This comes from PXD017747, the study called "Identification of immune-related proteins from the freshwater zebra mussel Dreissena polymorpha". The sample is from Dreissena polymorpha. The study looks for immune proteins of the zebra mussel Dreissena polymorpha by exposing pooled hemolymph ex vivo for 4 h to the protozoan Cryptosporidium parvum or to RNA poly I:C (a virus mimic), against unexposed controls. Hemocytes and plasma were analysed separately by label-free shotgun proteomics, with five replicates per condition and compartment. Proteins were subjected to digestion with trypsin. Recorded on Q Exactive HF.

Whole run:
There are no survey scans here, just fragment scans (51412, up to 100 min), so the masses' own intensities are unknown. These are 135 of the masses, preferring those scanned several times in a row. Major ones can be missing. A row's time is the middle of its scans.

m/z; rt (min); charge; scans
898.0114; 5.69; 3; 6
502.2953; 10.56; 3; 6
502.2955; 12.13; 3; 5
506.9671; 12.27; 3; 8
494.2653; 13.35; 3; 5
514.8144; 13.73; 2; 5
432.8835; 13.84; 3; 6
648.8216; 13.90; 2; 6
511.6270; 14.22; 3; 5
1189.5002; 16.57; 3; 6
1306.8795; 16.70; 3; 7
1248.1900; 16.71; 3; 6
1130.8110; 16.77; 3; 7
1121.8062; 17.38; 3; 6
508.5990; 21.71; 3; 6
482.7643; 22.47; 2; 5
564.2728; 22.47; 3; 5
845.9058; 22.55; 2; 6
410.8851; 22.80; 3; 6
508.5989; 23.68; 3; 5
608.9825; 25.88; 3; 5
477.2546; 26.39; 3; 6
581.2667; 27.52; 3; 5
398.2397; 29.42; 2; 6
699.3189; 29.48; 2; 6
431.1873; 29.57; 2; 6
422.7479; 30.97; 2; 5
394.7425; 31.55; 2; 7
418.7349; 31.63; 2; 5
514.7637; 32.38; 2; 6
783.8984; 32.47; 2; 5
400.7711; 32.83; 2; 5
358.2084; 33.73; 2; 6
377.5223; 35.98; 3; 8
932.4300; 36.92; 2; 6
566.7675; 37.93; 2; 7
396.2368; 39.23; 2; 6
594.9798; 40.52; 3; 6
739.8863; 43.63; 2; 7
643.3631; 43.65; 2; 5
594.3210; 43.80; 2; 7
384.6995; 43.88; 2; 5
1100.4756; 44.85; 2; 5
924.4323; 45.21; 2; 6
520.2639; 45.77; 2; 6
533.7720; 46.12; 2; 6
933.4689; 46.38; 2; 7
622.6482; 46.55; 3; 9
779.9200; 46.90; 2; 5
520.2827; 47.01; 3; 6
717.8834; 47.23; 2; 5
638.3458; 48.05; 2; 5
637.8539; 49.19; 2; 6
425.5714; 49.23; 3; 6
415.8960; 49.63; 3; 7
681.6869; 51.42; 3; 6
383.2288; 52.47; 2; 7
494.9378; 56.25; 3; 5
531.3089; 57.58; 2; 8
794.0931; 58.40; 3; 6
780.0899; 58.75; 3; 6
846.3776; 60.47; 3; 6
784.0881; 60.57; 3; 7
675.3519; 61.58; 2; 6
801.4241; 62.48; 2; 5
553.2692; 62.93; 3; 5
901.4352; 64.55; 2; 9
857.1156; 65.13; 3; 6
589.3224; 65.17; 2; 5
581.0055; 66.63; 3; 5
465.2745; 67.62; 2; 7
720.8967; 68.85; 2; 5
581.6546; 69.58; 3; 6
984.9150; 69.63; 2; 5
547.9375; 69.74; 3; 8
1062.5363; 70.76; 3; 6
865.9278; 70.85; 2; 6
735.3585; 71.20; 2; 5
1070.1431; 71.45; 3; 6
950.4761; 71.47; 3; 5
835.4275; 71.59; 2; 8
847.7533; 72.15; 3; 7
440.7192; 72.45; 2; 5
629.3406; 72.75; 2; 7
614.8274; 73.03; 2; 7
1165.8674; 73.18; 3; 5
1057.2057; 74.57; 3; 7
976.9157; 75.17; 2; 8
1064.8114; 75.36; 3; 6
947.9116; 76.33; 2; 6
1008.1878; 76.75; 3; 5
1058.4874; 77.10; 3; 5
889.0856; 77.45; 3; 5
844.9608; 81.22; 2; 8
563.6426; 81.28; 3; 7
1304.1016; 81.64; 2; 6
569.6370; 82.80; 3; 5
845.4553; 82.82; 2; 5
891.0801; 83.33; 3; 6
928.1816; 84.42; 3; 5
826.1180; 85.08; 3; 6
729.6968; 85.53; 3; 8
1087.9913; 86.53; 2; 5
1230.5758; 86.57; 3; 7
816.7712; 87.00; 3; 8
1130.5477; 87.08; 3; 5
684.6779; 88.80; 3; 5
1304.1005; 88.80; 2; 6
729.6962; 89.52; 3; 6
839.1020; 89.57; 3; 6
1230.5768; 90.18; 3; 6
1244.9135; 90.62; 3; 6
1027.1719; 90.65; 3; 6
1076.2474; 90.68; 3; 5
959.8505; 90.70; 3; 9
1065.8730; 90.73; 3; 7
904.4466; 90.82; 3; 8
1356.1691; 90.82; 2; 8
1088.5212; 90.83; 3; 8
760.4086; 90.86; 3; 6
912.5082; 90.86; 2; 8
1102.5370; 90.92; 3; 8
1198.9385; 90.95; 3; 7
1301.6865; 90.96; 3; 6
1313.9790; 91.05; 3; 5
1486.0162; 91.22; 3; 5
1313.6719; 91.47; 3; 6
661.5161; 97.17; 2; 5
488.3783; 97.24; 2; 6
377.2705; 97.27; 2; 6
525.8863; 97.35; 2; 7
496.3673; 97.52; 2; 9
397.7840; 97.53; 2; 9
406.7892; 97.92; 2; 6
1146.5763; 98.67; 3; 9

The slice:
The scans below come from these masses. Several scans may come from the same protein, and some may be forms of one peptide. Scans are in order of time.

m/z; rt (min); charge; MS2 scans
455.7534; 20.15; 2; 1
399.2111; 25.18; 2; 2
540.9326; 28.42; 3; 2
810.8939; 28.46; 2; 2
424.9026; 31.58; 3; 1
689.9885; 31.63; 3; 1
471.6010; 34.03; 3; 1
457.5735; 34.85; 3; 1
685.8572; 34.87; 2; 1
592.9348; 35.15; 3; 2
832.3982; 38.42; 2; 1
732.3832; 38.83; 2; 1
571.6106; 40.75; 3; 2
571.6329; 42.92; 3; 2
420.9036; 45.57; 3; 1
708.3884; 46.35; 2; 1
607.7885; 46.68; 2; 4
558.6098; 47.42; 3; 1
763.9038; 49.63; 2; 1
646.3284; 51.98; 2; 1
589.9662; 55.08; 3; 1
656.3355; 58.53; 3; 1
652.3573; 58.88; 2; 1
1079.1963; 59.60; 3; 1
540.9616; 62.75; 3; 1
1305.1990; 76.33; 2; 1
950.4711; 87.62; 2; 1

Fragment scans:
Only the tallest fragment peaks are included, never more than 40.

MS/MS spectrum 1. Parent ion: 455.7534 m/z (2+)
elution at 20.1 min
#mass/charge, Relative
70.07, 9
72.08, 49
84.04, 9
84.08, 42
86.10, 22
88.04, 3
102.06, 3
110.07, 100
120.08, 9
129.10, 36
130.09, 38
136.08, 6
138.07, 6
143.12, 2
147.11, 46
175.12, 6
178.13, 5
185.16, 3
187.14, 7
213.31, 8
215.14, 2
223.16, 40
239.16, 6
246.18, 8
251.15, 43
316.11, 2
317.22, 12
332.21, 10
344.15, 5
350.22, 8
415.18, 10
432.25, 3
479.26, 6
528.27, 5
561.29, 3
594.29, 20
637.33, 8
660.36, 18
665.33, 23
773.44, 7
Best candidate: HLVEDAVK - firm
Marked peaks: 147.11 [y1], 246.18 [y2], 317.22 [y3], 432.25 [y4], 561.29 [y5], 660.36 [y6], 773.44 [y7], 251.15 [b2], 350.22 [b3], 479.26 [b4], 594.29 [b5], 665.33 [b6], 129.10 [y1-H2O], 130.09 [y1-NH3], 332.21 [b3-H2O], 223.16 [a2], 637.33 [a6], 316.11 [internal-EDA], 344.15 [internal-VED], 415.18 [internal-VEDA], 72.08 [Imm-V], 84.04 [Imm-E-H2O], 84.08 [Imm-K-NH3], 86.10 [Imm-L/I], 88.04 [Imm-D], 102.06 [Imm-E], 110.07 [Imm-H]

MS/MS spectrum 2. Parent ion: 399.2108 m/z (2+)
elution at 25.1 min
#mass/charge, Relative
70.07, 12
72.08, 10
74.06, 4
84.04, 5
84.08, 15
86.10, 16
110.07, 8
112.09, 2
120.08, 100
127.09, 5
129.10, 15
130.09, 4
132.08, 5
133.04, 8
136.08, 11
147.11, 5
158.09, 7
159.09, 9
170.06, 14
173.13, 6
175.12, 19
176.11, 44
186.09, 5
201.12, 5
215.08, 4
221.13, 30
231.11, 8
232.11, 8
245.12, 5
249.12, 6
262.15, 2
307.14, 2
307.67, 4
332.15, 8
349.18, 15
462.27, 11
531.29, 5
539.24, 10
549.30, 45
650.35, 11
Best candidate: FTSLSSR - firm
Marked peaks: 175.12 [y1], 262.15 [y2], 349.18 [y3], 462.27 [y4], 549.30 [y5], 650.35 [y6], 249.12 [b2], 158.09 [y1-NH3], 245.12 [y2-NH3], 332.15 [y3-NH3], 531.29 [y5-H2O], 231.11 [b2-H2O], 221.13 [a2], 173.13 [internal-SL-CO], 201.12 [internal-SL], 74.06 [Imm-T], 86.10 [Imm-L/I], 112.09 [Imm-R-NH3], 120.08 [Imm-F]

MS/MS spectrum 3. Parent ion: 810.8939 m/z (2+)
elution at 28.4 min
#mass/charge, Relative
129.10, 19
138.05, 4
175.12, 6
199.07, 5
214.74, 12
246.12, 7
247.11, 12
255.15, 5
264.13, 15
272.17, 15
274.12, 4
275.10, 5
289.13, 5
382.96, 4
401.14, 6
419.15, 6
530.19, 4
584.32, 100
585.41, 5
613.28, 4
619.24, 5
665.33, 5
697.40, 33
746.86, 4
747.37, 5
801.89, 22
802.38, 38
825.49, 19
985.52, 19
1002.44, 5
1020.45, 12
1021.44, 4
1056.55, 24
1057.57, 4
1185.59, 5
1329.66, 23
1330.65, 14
Best candidate: QYGSEAC(+57.02)KLPSQPR - firm
Marked peaks: 175.12 [y1], 272.17 [y2], 584.32 [y5], 697.40 [y6], 825.49 [y7], 985.52 [y8], 1056.55 [y9], 1185.59 [y10], 1329.66 [y12], 665.33 [y12(2+)], 746.86 [y13(2+)], 255.15 [y2-NH3], 274.12 [b2-H2O], 275.10 [b2-NH3], 419.15 [b4-NH3], 619.24 [b6-NH3], 1020.45 [b9-NH3], 264.13 [a2], 801.89 [parent-H2O(2+)], 802.38 [parent-NH3(2+)], 289.13 [internal-C(+57.02)K]

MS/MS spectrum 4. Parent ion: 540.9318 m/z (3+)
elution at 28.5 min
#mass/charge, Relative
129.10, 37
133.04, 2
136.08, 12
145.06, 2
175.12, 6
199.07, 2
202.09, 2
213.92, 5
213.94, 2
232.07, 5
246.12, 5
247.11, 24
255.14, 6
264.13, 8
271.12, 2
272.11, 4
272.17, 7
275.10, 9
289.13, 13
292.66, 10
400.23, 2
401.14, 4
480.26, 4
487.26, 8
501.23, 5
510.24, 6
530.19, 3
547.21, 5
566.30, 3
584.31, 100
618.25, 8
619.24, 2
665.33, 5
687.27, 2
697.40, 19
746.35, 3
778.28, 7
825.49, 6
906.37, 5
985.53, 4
Same neutral mass as scan 3, in a different charge state and at about the same time. The peaks in common include that scan's y1, y2, y5, y6, y7, y8 and y12(2+).
Best candidate: QYGSEAC(+57.02)KLPSQPR - firm
Marked peaks: 175.12 [y1], 272.17 [y2], 400.23 [y3], 487.26 [y4], 584.31 [y5], 292.66 [y5(2+)], 697.40 [y6], 825.49 [y7], 985.53 [y8], 665.33 [y12(2+)], 255.14 [y2-NH3], 566.30 [y5-H2O], 275.10 [b2-NH3], 547.21 [b5-H2O], 618.25 [b6-H2O], 619.24 [b6-NH3], 778.28 [b7-H2O], 906.37 [b8-H2O], 510.24 [b9-H2O(2+)], 264.13 [a2], 145.06 [internal-GS], 232.07 [internal-AC(+57.02)], 289.13 [internal-C(+57.02)K], 133.04 [Imm-C(cam)], 136.08 [Imm-Y]

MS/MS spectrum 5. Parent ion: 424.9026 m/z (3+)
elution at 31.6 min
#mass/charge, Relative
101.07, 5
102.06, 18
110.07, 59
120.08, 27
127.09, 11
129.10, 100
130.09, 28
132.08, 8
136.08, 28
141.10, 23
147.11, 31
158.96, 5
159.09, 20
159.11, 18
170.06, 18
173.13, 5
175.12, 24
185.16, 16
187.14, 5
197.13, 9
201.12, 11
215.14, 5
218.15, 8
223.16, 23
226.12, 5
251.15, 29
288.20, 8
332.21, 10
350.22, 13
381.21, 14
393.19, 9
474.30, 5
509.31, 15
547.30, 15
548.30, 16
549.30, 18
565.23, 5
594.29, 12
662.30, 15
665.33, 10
Against scan 1, this peptide measures about 362.19 Da heavier. Shared peaks include scan 1's b2, b3, b5, b6 and y1.
Best candidate: HLVEDAVKYAK - firm
Marked peaks: 147.11 [y1], 218.15 [y2], 381.21 [y3], 509.31 [y4], 251.15 [b2], 350.22 [b3], 594.29 [b5], 665.33 [b6], 129.10 [y1-H2O], 130.09 [y1-NH3], 201.12 [y2-NH3], 332.21 [b3-H2O], 223.16 [a2], 102.06 [Imm-E], 110.07 [Imm-H], 136.08 [Imm-Y]

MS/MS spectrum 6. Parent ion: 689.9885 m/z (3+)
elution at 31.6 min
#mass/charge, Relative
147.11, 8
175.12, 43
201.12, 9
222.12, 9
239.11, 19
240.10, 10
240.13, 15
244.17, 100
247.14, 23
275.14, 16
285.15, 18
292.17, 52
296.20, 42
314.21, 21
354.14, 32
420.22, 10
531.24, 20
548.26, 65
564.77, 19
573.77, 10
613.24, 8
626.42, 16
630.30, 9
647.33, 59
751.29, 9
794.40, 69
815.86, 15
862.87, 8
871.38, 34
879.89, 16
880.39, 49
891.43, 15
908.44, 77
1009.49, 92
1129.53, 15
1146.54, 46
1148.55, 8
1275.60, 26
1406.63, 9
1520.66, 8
Best candidate: YKQQNMEHTNFVNC(+57.02)VR - firm
Marked peaks: 175.12 [y1], 548.26 [y4], 647.33 [y5], 794.40 [y6], 908.44 [y7], 1009.49 [y8], 1146.54 [y9], 573.77 [y9(2+)], 1275.60 [y10], 1406.63 [y11], 1520.66 [y12], 292.17 [b2], 420.22 [b3], 531.24 [y4-NH3], 630.30 [y5-NH3], 891.43 [y7-NH3], 1129.53 [y9-NH3], 564.77 [y9-H2O(2+)], 815.86 [y13-H2O(2+)], 879.89 [y14-H2O(2+)], 880.39 [y14-NH3(2+)], 275.14 [b2-NH3], 239.11 [internal-HT], 247.14 [internal-FV]

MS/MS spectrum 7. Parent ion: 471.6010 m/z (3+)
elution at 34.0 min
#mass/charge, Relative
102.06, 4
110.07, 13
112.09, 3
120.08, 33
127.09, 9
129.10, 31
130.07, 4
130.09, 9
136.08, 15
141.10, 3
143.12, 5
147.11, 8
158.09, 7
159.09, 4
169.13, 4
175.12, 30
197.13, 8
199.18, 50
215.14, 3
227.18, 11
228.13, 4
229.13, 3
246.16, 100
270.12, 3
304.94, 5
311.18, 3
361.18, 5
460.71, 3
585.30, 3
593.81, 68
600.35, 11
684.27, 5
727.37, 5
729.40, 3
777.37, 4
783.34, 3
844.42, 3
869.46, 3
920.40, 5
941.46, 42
Best candidate: IIPGRVSTEVDAR - good
Marked peaks: 175.12 [y1], 246.16 [y2], 361.18 [y3], 777.37 [y7], 593.81 [y11(2+)], 227.18 [b2], 158.09 [y1-NH3], 229.13 [y2-NH3], 585.30 [y11-NH3(2+)], 199.18 [a2], 311.18 [internal-PGR], 102.06 [Imm-E], 112.09 [Imm-R-NH3]

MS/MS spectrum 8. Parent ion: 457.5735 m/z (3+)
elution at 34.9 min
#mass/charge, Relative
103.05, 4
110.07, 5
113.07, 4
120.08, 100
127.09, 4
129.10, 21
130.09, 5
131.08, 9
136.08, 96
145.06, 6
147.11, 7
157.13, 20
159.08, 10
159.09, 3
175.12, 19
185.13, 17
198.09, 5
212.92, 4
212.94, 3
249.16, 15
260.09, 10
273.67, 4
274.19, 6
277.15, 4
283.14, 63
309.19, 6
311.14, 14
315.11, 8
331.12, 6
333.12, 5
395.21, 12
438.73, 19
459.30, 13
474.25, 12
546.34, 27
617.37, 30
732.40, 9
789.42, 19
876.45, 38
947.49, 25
Best candidate: FYIASGDASGKVR - firm
Marked peaks: 175.12 [y1], 274.19 [y2], 459.30 [y4], 546.34 [y5], 273.67 [y5(2+)], 617.37 [y6], 309.19 [y6(2+)], 732.40 [y7], 789.42 [y8], 395.21 [y8(2+)], 876.45 [y9], 438.73 [y9(2+)], 947.49 [y10], 474.25 [y10(2+)], 311.14 [b2], 283.14 [a2], 131.08 [internal-AS-CO], 145.06 [internal-SG], 157.13 [internal-IA-CO], 159.08 [internal-AS], 185.13 [internal-IA], 249.16 [internal-YI-CO], 260.09 [internal-SGD], 277.15 [internal-YI], 331.12 [internal-ASGD], 120.08 [Imm-F], 136.08 [Imm-Y]

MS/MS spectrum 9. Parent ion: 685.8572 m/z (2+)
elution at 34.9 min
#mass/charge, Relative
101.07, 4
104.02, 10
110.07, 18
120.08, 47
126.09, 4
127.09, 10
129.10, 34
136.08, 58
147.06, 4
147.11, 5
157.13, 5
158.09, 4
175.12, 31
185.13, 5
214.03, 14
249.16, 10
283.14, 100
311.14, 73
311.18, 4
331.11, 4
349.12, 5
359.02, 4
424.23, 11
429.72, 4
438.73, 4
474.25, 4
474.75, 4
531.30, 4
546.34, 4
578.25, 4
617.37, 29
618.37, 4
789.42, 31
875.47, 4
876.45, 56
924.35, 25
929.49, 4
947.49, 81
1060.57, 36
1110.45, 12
The same neutral mass as scan 8, in a different charge state and at about the same time. The peaks in common include scan 8's y1, y5, y6, y8, y9, y9(2+), y10 and y10(2+).
Best candidate: FYIASGDASGKVR - firm
Marked peaks: 175.12 [y1], 546.34 [y5], 617.37 [y6], 789.42 [y8], 876.45 [y9], 438.73 [y9(2+)], 947.49 [y10], 474.25 [y10(2+)], 1060.57 [y11], 311.14 [b2], 424.23 [b3], 158.09 [y1-NH3], 429.72 [y9-H2O(2+)], 283.14 [a2], 157.13 [internal-IA-CO], 185.13 [internal-IA], 120.08 [Imm-F], 136.08 [Imm-Y], 474.75 [y10(2+) isotope]

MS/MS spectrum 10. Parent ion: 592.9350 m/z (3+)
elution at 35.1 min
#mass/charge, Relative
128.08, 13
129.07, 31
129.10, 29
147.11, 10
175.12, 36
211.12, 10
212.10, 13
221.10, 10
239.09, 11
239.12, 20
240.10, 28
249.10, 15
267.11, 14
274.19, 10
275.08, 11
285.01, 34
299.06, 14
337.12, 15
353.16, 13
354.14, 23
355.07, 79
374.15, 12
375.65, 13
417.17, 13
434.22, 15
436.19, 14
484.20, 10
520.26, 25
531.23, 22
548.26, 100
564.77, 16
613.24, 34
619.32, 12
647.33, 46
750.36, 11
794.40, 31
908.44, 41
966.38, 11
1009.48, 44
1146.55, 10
Against scan 6, this peptide measures about 291.16 Da lighter. The peaks in common include scan 6's y1, y4, y5, y6, y7, y8 and y9.
Best candidate: QQNMEHTNFVNC(+57.02)VR - firm
Marked peaks: 175.12 [y1], 274.19 [y2], 434.22 [y3], 548.26 [y4], 647.33 [y5], 794.40 [y6], 908.44 [y7], 1009.48 [y8], 1146.55 [y9], 531.23 [y4-NH3], 564.77 [y9-H2O(2+)], 240.10 [b2-NH3], 353.16 [b3-H2O], 354.14 [b3-NH3], 484.20 [b4-H2O], 613.24 [b5-H2O], 375.65 [b6-H2O(2+)], 966.38 [b8-NH3], 249.10 [internal-EH-H2O], 267.11 [internal-EH], 275.08 [internal-NC(+57.02)], 374.15 [internal-QNM]

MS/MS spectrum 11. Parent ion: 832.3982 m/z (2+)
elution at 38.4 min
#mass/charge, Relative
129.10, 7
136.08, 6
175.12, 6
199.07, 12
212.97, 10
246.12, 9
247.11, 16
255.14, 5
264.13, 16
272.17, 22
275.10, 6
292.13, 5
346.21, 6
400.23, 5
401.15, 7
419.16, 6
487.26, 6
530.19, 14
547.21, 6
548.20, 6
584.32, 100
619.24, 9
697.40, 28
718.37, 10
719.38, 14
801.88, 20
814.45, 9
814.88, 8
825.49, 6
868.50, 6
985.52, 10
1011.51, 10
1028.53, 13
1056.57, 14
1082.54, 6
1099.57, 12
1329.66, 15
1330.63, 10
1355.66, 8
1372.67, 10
Relative to scan 4, this peptide measures about 43.01 Da heavier. Recurring here: that scan's y1, y2, y3, y4, y5 and y6. Shifted by that mass: that scan's y7 to 868.50, y8 to 1028.53.
Best candidate: QYGSEAC(+57.02)K(+43.01)LPSQPR - good
Marked peaks: 175.12 [y1], 272.17 [y2], 400.23 [y3], 487.26 [y4], 584.32 [y5], 697.40 [y6], 868.50 [y7], 1028.53 [y8], 1099.57 [y9], 1372.67 [y12], 292.13 [b2], 255.14 [y2-NH3], 1082.54 [y9-NH3], 275.10 [b2-NH3], 419.16 [b4-NH3], 547.21 [b5-H2O], 548.20 [b5-NH3], 619.24 [b6-NH3], 264.13 [a2], 136.08 [Imm-Y]

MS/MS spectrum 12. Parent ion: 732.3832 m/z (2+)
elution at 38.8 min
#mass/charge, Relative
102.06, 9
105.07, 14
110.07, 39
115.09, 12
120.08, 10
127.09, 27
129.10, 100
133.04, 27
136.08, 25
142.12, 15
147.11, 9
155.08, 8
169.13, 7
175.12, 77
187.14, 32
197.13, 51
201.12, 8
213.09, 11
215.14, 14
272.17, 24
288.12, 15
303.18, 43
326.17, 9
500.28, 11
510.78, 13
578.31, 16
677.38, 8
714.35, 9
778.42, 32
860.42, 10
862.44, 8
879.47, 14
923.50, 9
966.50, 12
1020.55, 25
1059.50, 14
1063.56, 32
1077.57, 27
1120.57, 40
Best candidate: LTEGPSTTVK(+43.01)MTR - good
Marked peaks: 175.12 [y1], 578.31 [y4], 677.38 [y5], 778.42 [y6], 879.47 [y7], 966.50 [y8], 1063.56 [y9], 1120.57 [y10], 215.14 [b2], 862.44 [y7-NH3], 197.13 [b2-H2O], 326.17 [b3-H2O], 187.14 [a2], 288.12 [internal-TEG], 102.06 [Imm-E]

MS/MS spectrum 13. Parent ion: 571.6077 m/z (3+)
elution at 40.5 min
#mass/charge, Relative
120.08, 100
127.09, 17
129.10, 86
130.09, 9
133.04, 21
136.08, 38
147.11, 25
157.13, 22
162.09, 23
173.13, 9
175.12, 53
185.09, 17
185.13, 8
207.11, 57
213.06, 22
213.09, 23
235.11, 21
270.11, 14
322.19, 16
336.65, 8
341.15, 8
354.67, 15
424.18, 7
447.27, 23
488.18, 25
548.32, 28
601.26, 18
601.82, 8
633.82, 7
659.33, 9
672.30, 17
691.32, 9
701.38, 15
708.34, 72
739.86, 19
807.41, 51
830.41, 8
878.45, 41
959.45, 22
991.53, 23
Best candidate: FSPDGAM(+15.99)LAVC(+57.02)TGSKR - firm
Marked peaks: 175.12 [y1], 447.27 [y4], 548.32 [y5], 708.34 [y6], 354.67 [y6(2+)], 807.41 [y7], 878.45 [y8], 991.53 [y9], 633.82 [y12(2+)], 691.32 [y13(2+)], 739.86 [y14(2+)], 235.11 [b2], 601.82 [y12-CH4SO(2+)], 659.33 [y13-CH4SO(2+)], 207.11 [a2], 157.13 [internal-LA-CO], 185.09 [internal-SP], 185.13 [internal-LA], 213.09 [internal-PD], 270.11 [internal-PDG], 341.15 [internal-PDGA], 488.18 [internal-PDGAM(+15.99)], 601.26 [internal-PDGAM(+15.99)L], 120.08 [Imm-F], 133.04 [Imm-C(cam)]

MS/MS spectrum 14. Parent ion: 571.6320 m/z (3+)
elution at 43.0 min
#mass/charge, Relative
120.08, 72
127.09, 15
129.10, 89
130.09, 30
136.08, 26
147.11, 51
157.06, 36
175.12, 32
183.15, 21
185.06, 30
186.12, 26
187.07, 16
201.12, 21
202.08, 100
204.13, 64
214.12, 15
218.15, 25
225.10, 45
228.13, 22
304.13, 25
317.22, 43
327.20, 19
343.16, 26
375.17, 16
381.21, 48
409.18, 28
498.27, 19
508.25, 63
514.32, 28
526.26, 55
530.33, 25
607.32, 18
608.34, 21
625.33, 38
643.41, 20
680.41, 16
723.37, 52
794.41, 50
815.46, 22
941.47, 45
Best candidate: SHTTVVADSGDINVIGK - firm
Marked peaks: 147.11 [y1], 204.13 [y2], 317.22 [y3], 530.33 [y5], 643.41 [y6], 815.46 [y8], 225.10 [b2], 526.26 [b5], 625.33 [b6], 129.10 [y1-H2O], 130.09 [y1-NH3], 186.12 [y2-H2O], 409.18 [b4-H2O], 508.25 [b5-H2O], 607.32 [b6-H2O], 498.27 [a5], 327.20 [internal-INV], 343.16 [internal-DIN]

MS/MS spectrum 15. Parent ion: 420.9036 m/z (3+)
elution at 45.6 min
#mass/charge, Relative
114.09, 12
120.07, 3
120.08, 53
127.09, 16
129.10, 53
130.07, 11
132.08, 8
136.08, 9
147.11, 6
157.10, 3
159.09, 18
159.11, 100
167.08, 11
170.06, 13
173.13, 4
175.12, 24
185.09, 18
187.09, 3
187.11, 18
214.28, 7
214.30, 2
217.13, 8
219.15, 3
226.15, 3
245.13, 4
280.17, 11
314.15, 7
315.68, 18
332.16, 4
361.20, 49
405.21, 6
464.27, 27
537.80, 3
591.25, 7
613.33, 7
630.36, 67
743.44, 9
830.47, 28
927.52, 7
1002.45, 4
Best candidate: SVFPSLPKTER - firm
Marked peaks: 175.12 [y1], 405.21 [y3], 630.36 [y5], 315.68 [y5(2+)], 743.44 [y6], 830.47 [y7], 927.52 [y8], 464.27 [y8(2+)], 537.80 [y9(2+)], 187.11 [b2], 159.11 [a2], 157.10 [internal-PS-CO], 167.08 [internal-PS-H2O], 185.09 [internal-PS], 217.13 [internal-FP-CO], 226.15 [internal-PK], 245.13 [internal-FP], 314.15 [internal-FPS-H2O], 332.16 [internal-FPS], 120.08 [Imm-F]

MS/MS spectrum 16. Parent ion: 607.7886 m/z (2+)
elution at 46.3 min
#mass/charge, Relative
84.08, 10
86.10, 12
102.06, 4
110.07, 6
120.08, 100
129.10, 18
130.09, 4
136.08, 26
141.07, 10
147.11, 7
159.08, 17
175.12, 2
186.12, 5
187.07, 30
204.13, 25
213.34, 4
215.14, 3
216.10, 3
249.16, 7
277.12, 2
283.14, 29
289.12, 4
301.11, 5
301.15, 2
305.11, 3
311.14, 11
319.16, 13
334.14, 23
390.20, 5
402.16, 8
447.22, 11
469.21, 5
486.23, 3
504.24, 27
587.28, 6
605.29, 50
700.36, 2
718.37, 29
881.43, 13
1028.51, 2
Best candidate: GEFYITGGADGK - firm
Marked peaks: 147.11 [y1], 204.13 [y2], 319.16 [y3], 390.20 [y4], 447.22 [y5], 504.24 [y6], 605.29 [y7], 718.37 [y8], 881.43 [y9], 1028.51 [y10], 187.07 [b2], 334.14 [b3], 129.10 [y1-H2O], 130.09 [y1-NH3], 186.12 [y2-H2O], 301.15 [y3-H2O], 486.23 [y6-H2O], 587.28 [y7-H2O], 700.36 [y8-H2O], 159.08 [a2], 215.14 [internal-IT], 216.10 [internal-TGG], 277.12 [internal-EF], 283.14 [internal-FY-CO], 301.11 [internal-GGAD], 311.14 [internal-FY], 84.08 [Imm-K-NH3], 86.10 [Imm-L/I], 102.06 [Imm-E], 120.08 [Imm-F], 136.08 [Imm-Y]

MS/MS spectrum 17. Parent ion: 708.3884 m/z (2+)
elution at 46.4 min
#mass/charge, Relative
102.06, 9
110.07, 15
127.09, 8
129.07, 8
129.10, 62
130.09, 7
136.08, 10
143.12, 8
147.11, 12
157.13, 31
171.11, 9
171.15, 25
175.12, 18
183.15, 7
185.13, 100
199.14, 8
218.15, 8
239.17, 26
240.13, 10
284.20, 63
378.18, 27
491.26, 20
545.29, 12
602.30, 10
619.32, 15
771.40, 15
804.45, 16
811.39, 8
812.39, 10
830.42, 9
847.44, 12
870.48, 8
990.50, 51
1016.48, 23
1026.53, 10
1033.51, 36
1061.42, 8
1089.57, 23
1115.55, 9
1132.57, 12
Best candidate: LAVVGEGK(+43.01)QLC(+57.02)AK - good
Marked peaks: 147.11 [y1], 218.15 [y2], 378.18 [y3], 491.26 [y4], 619.32 [y5], 847.44 [y7], 1033.51 [y9], 1132.57 [y10], 185.13 [b2], 284.20 [b3], 129.10 [y1-H2O], 130.09 [y1-NH3], 602.30 [y5-NH3], 830.42 [y7-NH3], 1016.48 [y9-NH3], 1115.55 [y10-NH3], 157.13 [a2], 143.12 [internal-AV-CO], 171.11 [internal-AV], 171.15 [internal-VV-CO], 199.14 [internal-VV], 102.06 [Imm-E]

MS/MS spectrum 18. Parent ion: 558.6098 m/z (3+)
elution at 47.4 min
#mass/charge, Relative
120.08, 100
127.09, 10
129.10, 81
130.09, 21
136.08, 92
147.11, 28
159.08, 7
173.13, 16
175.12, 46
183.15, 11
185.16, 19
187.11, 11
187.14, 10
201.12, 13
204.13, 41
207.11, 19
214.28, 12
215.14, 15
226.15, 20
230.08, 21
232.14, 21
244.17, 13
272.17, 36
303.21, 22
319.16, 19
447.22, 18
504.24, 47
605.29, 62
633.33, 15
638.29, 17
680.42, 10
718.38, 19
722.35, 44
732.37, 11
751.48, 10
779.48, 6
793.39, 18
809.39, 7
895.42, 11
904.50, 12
Compared with scan 16, the neutral mass is about 459.24 Da heavier. Shared peaks include scan 16's y1, y2, y3, y5, y6, y7 and y8. Shifted by that mass: that scan's b3 to 793.39 (b7 here).
Best candidate: FSPKGEFYITGGADGK - firm
Marked peaks: 147.11 [y1], 204.13 [y2], 319.16 [y3], 447.22 [y5], 504.24 [y6], 605.29 [y7], 718.38 [y8], 793.39 [b7], 129.10 [y1-H2O], 130.09 [y1-NH3], 187.11 [y2-NH3], 207.11 [a2], 159.08 [internal-TG], 187.14 [internal-IT-CO], 215.14 [internal-IT], 226.15 [internal-PK], 722.35 [internal-PKGEFY], 120.08 [Imm-F], 136.08 [Imm-Y]

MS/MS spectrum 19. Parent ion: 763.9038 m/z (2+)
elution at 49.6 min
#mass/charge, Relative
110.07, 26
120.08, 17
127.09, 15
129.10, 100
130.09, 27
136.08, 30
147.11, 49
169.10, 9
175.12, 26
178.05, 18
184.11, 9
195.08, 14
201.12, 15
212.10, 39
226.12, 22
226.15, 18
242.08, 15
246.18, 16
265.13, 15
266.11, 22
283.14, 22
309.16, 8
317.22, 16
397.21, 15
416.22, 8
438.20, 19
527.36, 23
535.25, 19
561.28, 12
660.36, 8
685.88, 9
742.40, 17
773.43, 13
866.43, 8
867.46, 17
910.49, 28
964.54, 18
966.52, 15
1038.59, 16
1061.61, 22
Best candidate: no reliable match

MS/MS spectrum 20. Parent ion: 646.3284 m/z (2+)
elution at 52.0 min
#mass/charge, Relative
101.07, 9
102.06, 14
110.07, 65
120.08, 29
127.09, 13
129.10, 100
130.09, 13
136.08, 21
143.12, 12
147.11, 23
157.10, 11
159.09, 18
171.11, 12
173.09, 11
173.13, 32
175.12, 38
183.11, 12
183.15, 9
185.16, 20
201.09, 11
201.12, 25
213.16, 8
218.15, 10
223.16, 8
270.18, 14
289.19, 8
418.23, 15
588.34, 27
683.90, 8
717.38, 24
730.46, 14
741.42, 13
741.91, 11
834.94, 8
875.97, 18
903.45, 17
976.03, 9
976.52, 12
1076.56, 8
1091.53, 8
Best candidate: LSSTWEGIEAAK - firm
Marked peaks: 147.11 [y1], 218.15 [y2], 289.19 [y3], 418.23 [y4], 588.34 [y6], 717.38 [y7], 903.45 [y8], 1091.53 [y10], 201.12 [b2], 129.10 [y1-H2O], 130.09 [y1-NH3], 183.11 [b2-H2O], 173.13 [a2], 102.06 [Imm-E], 159.09 [Imm-W]

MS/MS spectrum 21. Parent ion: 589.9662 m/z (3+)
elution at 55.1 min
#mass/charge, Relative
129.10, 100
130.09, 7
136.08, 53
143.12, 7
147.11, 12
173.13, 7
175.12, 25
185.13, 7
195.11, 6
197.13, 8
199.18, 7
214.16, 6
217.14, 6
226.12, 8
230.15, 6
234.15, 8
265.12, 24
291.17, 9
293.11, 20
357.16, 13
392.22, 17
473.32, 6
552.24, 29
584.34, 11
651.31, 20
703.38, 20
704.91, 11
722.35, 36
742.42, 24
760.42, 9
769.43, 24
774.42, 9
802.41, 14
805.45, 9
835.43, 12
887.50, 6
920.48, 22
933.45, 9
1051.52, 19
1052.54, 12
Best candidate: VKFSPDGAMLAVC(+57.02)TGSK - firm
Marked peaks: 147.11 [y1], 234.15 [y2], 291.17 [y3], 392.22 [y4], 552.24 [y5], 651.31 [y6], 722.35 [y7], 835.43 [y8], 802.41 [b8], 933.45 [b9], 129.10 [y1-H2O], 130.09 [y1-NH3], 774.42 [a8]

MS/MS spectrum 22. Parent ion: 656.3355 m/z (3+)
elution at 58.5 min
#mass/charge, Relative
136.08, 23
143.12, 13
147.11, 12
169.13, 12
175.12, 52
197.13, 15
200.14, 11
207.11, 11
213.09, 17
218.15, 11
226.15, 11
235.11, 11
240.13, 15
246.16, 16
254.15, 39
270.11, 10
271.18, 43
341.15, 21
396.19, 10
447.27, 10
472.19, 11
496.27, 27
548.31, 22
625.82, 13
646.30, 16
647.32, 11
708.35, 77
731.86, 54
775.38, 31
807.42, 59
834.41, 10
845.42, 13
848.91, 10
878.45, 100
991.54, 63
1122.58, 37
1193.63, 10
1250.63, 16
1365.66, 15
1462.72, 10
Against scan 13, this peptide measures about 254.18 Da heavier. The peaks in common include that scan's y1, y4, y5, y6, y7, y8 and y9.
Best candidate: VK(+43.01)FSPDGAMLAVC(+57.02)TGSKR - good
Marked peaks: 175.12 [y1], 447.27 [y4], 548.31 [y5], 708.35 [y6], 807.42 [y7], 878.45 [y8], 991.54 [y9], 1122.58 [y10], 1193.63 [y11], 1250.63 [y12], 625.82 [y12(2+)], 1365.66 [y13], 1462.72 [y14], 731.86 [y14(2+)], 775.38 [y15(2+)], 848.91 [y16(2+)], 271.18 [b2], 845.42 [b8], 254.15 [b2-NH3], 207.11 [internal-FS-CO], 213.09 [internal-PD], 235.11 [internal-FS], 270.11 [internal-PDG], 341.15 [internal-PDGA], 472.19 [internal-PDGAM]

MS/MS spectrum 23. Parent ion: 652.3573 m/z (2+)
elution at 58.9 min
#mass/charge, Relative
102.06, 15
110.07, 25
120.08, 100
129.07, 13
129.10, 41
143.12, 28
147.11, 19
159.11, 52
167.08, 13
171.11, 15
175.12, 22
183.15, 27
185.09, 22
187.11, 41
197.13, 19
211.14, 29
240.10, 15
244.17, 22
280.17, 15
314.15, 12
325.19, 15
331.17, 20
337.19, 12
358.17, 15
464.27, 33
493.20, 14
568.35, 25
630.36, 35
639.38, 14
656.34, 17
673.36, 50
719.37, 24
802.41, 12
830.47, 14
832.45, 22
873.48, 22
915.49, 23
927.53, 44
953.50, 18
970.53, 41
Relative to scan 15, the neutral mass is about 43.01 Da heavier. Recurring here: scan 15's b2 and y1. Shifted by that mass, divided by the ion's charge: scan 15's y5 to 673.36, y5(2+) to 337.19, y7 to 873.48, y8 to 970.53.
Best candidate: SVFPSLPK(+43.01)TER - good
Marked peaks: 175.12 [y1], 673.36 [y5], 337.19 [y5(2+)], 873.48 [y7], 970.53 [y8], 187.11 [b2], 656.34 [y5-NH3], 953.50 [y8-NH3], 159.11 [a2], 102.06 [Imm-E], 120.08 [Imm-F]

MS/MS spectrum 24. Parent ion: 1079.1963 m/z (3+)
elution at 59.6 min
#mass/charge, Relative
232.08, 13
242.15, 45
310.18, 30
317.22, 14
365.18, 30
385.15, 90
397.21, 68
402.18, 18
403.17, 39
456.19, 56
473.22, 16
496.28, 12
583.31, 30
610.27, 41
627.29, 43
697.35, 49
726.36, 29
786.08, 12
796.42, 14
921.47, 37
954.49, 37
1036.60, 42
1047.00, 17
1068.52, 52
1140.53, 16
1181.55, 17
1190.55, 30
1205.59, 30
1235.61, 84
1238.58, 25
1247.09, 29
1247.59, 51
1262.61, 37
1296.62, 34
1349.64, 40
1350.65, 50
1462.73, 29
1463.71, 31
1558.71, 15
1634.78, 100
Best candidate: no peptide assigned

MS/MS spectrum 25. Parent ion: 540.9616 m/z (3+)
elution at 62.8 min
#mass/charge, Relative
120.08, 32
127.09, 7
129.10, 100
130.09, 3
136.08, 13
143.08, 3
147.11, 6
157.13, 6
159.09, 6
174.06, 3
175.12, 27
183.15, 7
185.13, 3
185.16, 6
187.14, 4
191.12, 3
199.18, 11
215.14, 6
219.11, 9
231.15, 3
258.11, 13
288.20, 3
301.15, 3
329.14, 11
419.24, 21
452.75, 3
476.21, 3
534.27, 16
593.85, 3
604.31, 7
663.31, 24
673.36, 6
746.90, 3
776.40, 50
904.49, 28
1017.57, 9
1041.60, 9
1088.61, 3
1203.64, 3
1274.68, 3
Best candidate: KFAADAIKLEDMLR - good
Marked peaks: 175.12 [y1], 288.20 [y2], 419.24 [y3], 534.27 [y4], 663.31 [y5], 776.40 [y6], 904.49 [y7], 452.75 [y7(2+)], 1017.57 [y8], 1088.61 [y9], 1203.64 [y10], 1274.68 [y11], 673.36 [y12(2+)], 746.90 [y13(2+)], 604.31 [b6], 143.08 [internal-AA], 157.13 [internal-AI-CO], 185.13 [internal-AI], 191.12 [internal-FA-CO], 219.11 [internal-FA], 258.11 [internal-AAD], 329.14 [internal-AADA], 120.08 [Imm-F]

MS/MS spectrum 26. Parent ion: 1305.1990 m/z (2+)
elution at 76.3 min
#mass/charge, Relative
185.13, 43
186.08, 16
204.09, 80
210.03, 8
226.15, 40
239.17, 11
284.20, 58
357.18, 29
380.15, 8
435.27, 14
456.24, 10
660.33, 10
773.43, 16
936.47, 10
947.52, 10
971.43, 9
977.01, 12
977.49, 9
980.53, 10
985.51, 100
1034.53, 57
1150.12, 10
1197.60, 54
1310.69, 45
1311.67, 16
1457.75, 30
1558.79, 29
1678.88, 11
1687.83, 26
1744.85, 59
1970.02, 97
Best candidate: AIVLGADPKGETFLYSNGNNIFIR - good
Marked peaks: 435.27 [y3], 947.52 [y8], 1034.53 [y9], 1197.60 [y10], 1310.69 [y11], 1457.75 [y12], 1558.79 [y13], 1687.83 [y14], 1744.85 [y15], 1970.02 [y17], 985.51 [y17(2+)], 185.13 [b2], 284.20 [b3], 977.01 [y17-NH3(2+)], 226.15 [internal-PK], 357.18 [internal-LGAD], 660.33 [internal-PKGETF]

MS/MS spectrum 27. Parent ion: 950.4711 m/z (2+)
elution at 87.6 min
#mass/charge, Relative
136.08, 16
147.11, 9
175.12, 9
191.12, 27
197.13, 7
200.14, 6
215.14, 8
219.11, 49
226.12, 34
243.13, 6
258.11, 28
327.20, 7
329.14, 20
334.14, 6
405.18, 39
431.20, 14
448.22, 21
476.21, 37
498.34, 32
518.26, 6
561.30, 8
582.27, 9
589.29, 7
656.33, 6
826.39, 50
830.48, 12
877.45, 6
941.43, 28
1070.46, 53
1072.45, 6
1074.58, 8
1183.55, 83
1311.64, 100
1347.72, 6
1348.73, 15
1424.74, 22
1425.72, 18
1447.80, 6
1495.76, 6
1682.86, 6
Best candidate: FAADAIKLEDMLREMF - firm
Marked peaks: 582.27 [y4], 826.39 [y6], 941.43 [y7], 1070.46 [y8], 1183.55 [y9], 1311.64 [y10], 656.33 [y10(2+)], 1424.74 [y11], 1495.76 [y12], 219.11 [b2], 405.18 [b4], 476.21 [b5], 589.29 [b6], 830.48 [b8], 191.12 [a2], 448.22 [a5], 561.30 [a6], 215.14 [internal-LE-CO], 243.13 [internal-LE], 258.11 [internal-AAD], 329.14 [internal-AADA]

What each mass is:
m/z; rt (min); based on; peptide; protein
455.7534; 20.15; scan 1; HLVEDAVK; Transaldolase (A0A9D4HP54)
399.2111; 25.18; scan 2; FTSLSSR; Actin-interacting protein 1 (A0A9D4BL51)
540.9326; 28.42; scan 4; QYGSEAC(+57.02)KLPSQPR; Actin-interacting protein 1 (A0A9D4BL51)
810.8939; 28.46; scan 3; QYGSEAC(+57.02)KLPSQPR; Actin-interacting protein 1 (A0A9D4BL51)
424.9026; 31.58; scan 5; HLVEDAVKYAK; Transaldolase (A0A9D4HP54)
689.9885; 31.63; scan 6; YKQQNMEHTNFVNC(+57.02)VR; Actin-interacting protein 1 (A0A9D4BL51)
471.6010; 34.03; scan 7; IIPGRVSTEVDAR; Transaldolase (A0A9D4HP54)
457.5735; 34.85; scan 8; FYIASGDASGKVR; Actin-interacting protein 1 (A0A9D4BL51)
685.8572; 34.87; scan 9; FYIASGDASGKVR; Actin-interacting protein 1 (A0A9D4BL51)
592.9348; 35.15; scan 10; QQNMEHTNFVNC(+57.02)VR; Actin-interacting protein 1 (A0A9D4BL51)
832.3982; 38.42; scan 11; QYGSEAC(+57.02)K(+43.01)LPSQPR; Actin-interacting protein 1 (A0A9D4BL51)
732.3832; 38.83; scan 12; LTEGPSTTVK(+43.01)MTR; Uncharacterized protein (A0A9D4HXS9)
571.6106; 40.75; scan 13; FSPDGAM(+15.99)LAVC(+57.02)TGSKR; Actin-interacting protein 1 (A0A9D4BL51)
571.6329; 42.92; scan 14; SHTTVVADSGDINVIGK; Transaldolase (A0A9D4HP54)
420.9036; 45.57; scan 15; SVFPSLPKTER; Actin-interacting protein 1 (A0A9D4BL51)
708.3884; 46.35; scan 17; LAVVGEGK(+43.01)QLC(+57.02)AK; Actin-interacting protein 1 (A0A9D4BL51)
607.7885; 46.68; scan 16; GEFYITGGADGK; Actin-interacting protein 1 (A0A9D4BL51)
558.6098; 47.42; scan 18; FSPKGEFYITGGADGK; Actin-interacting protein 1 (A0A9D4BL51)
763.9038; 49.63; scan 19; no label; -
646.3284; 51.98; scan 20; LSSTWEGIEAAK; Transaldolase (A0A9D4HP54)
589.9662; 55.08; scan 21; VKFSPDGAMLAVC(+57.02)TGSK; Actin-interacting protein 1 (A0A9D4BL51)
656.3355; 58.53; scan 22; VK(+43.01)FSPDGAMLAVC(+57.02)TGSKR; Actin-interacting protein 1 (A0A9D4BL51)
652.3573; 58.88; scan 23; SVFPSLPK(+43.01)TER; Actin-interacting protein 1 (A0A9D4BL51)
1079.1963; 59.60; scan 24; no label; -
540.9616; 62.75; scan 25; KFAADAIKLEDMLR; Transaldolase (A0A9D4HP54)
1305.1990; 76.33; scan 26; AIVLGADPKGETFLYSNGNNIFIR; Actin-interacting protein 1 (A0A9D4BL51)
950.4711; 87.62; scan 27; FAADAIKLEDMLREMF; Transaldolase (A0A9D4HP54)

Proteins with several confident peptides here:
- Scans 1, 5, 7, 14, 20, 25 and 27: 7 peptides of Transaldolase (DPMN_053772, A0A9D4HP54). These scans cover residues 19-35, 59-69, 97-109, 142-153 and 313-329 of its 329 residues.
- Scans 2, 3, 4, 6, 8, 9, 10, 11, 13, 15, 16, 17, 18, 21, 22, 23 and 26: 13 peptides of Actin-interacting protein 1 (DPMN_067176, A0A9D4BL51). These scans cover residues 8-18, 21-44, 72-84, 118-130, 182-213, 391-411 and 492-509 of its 607 residues.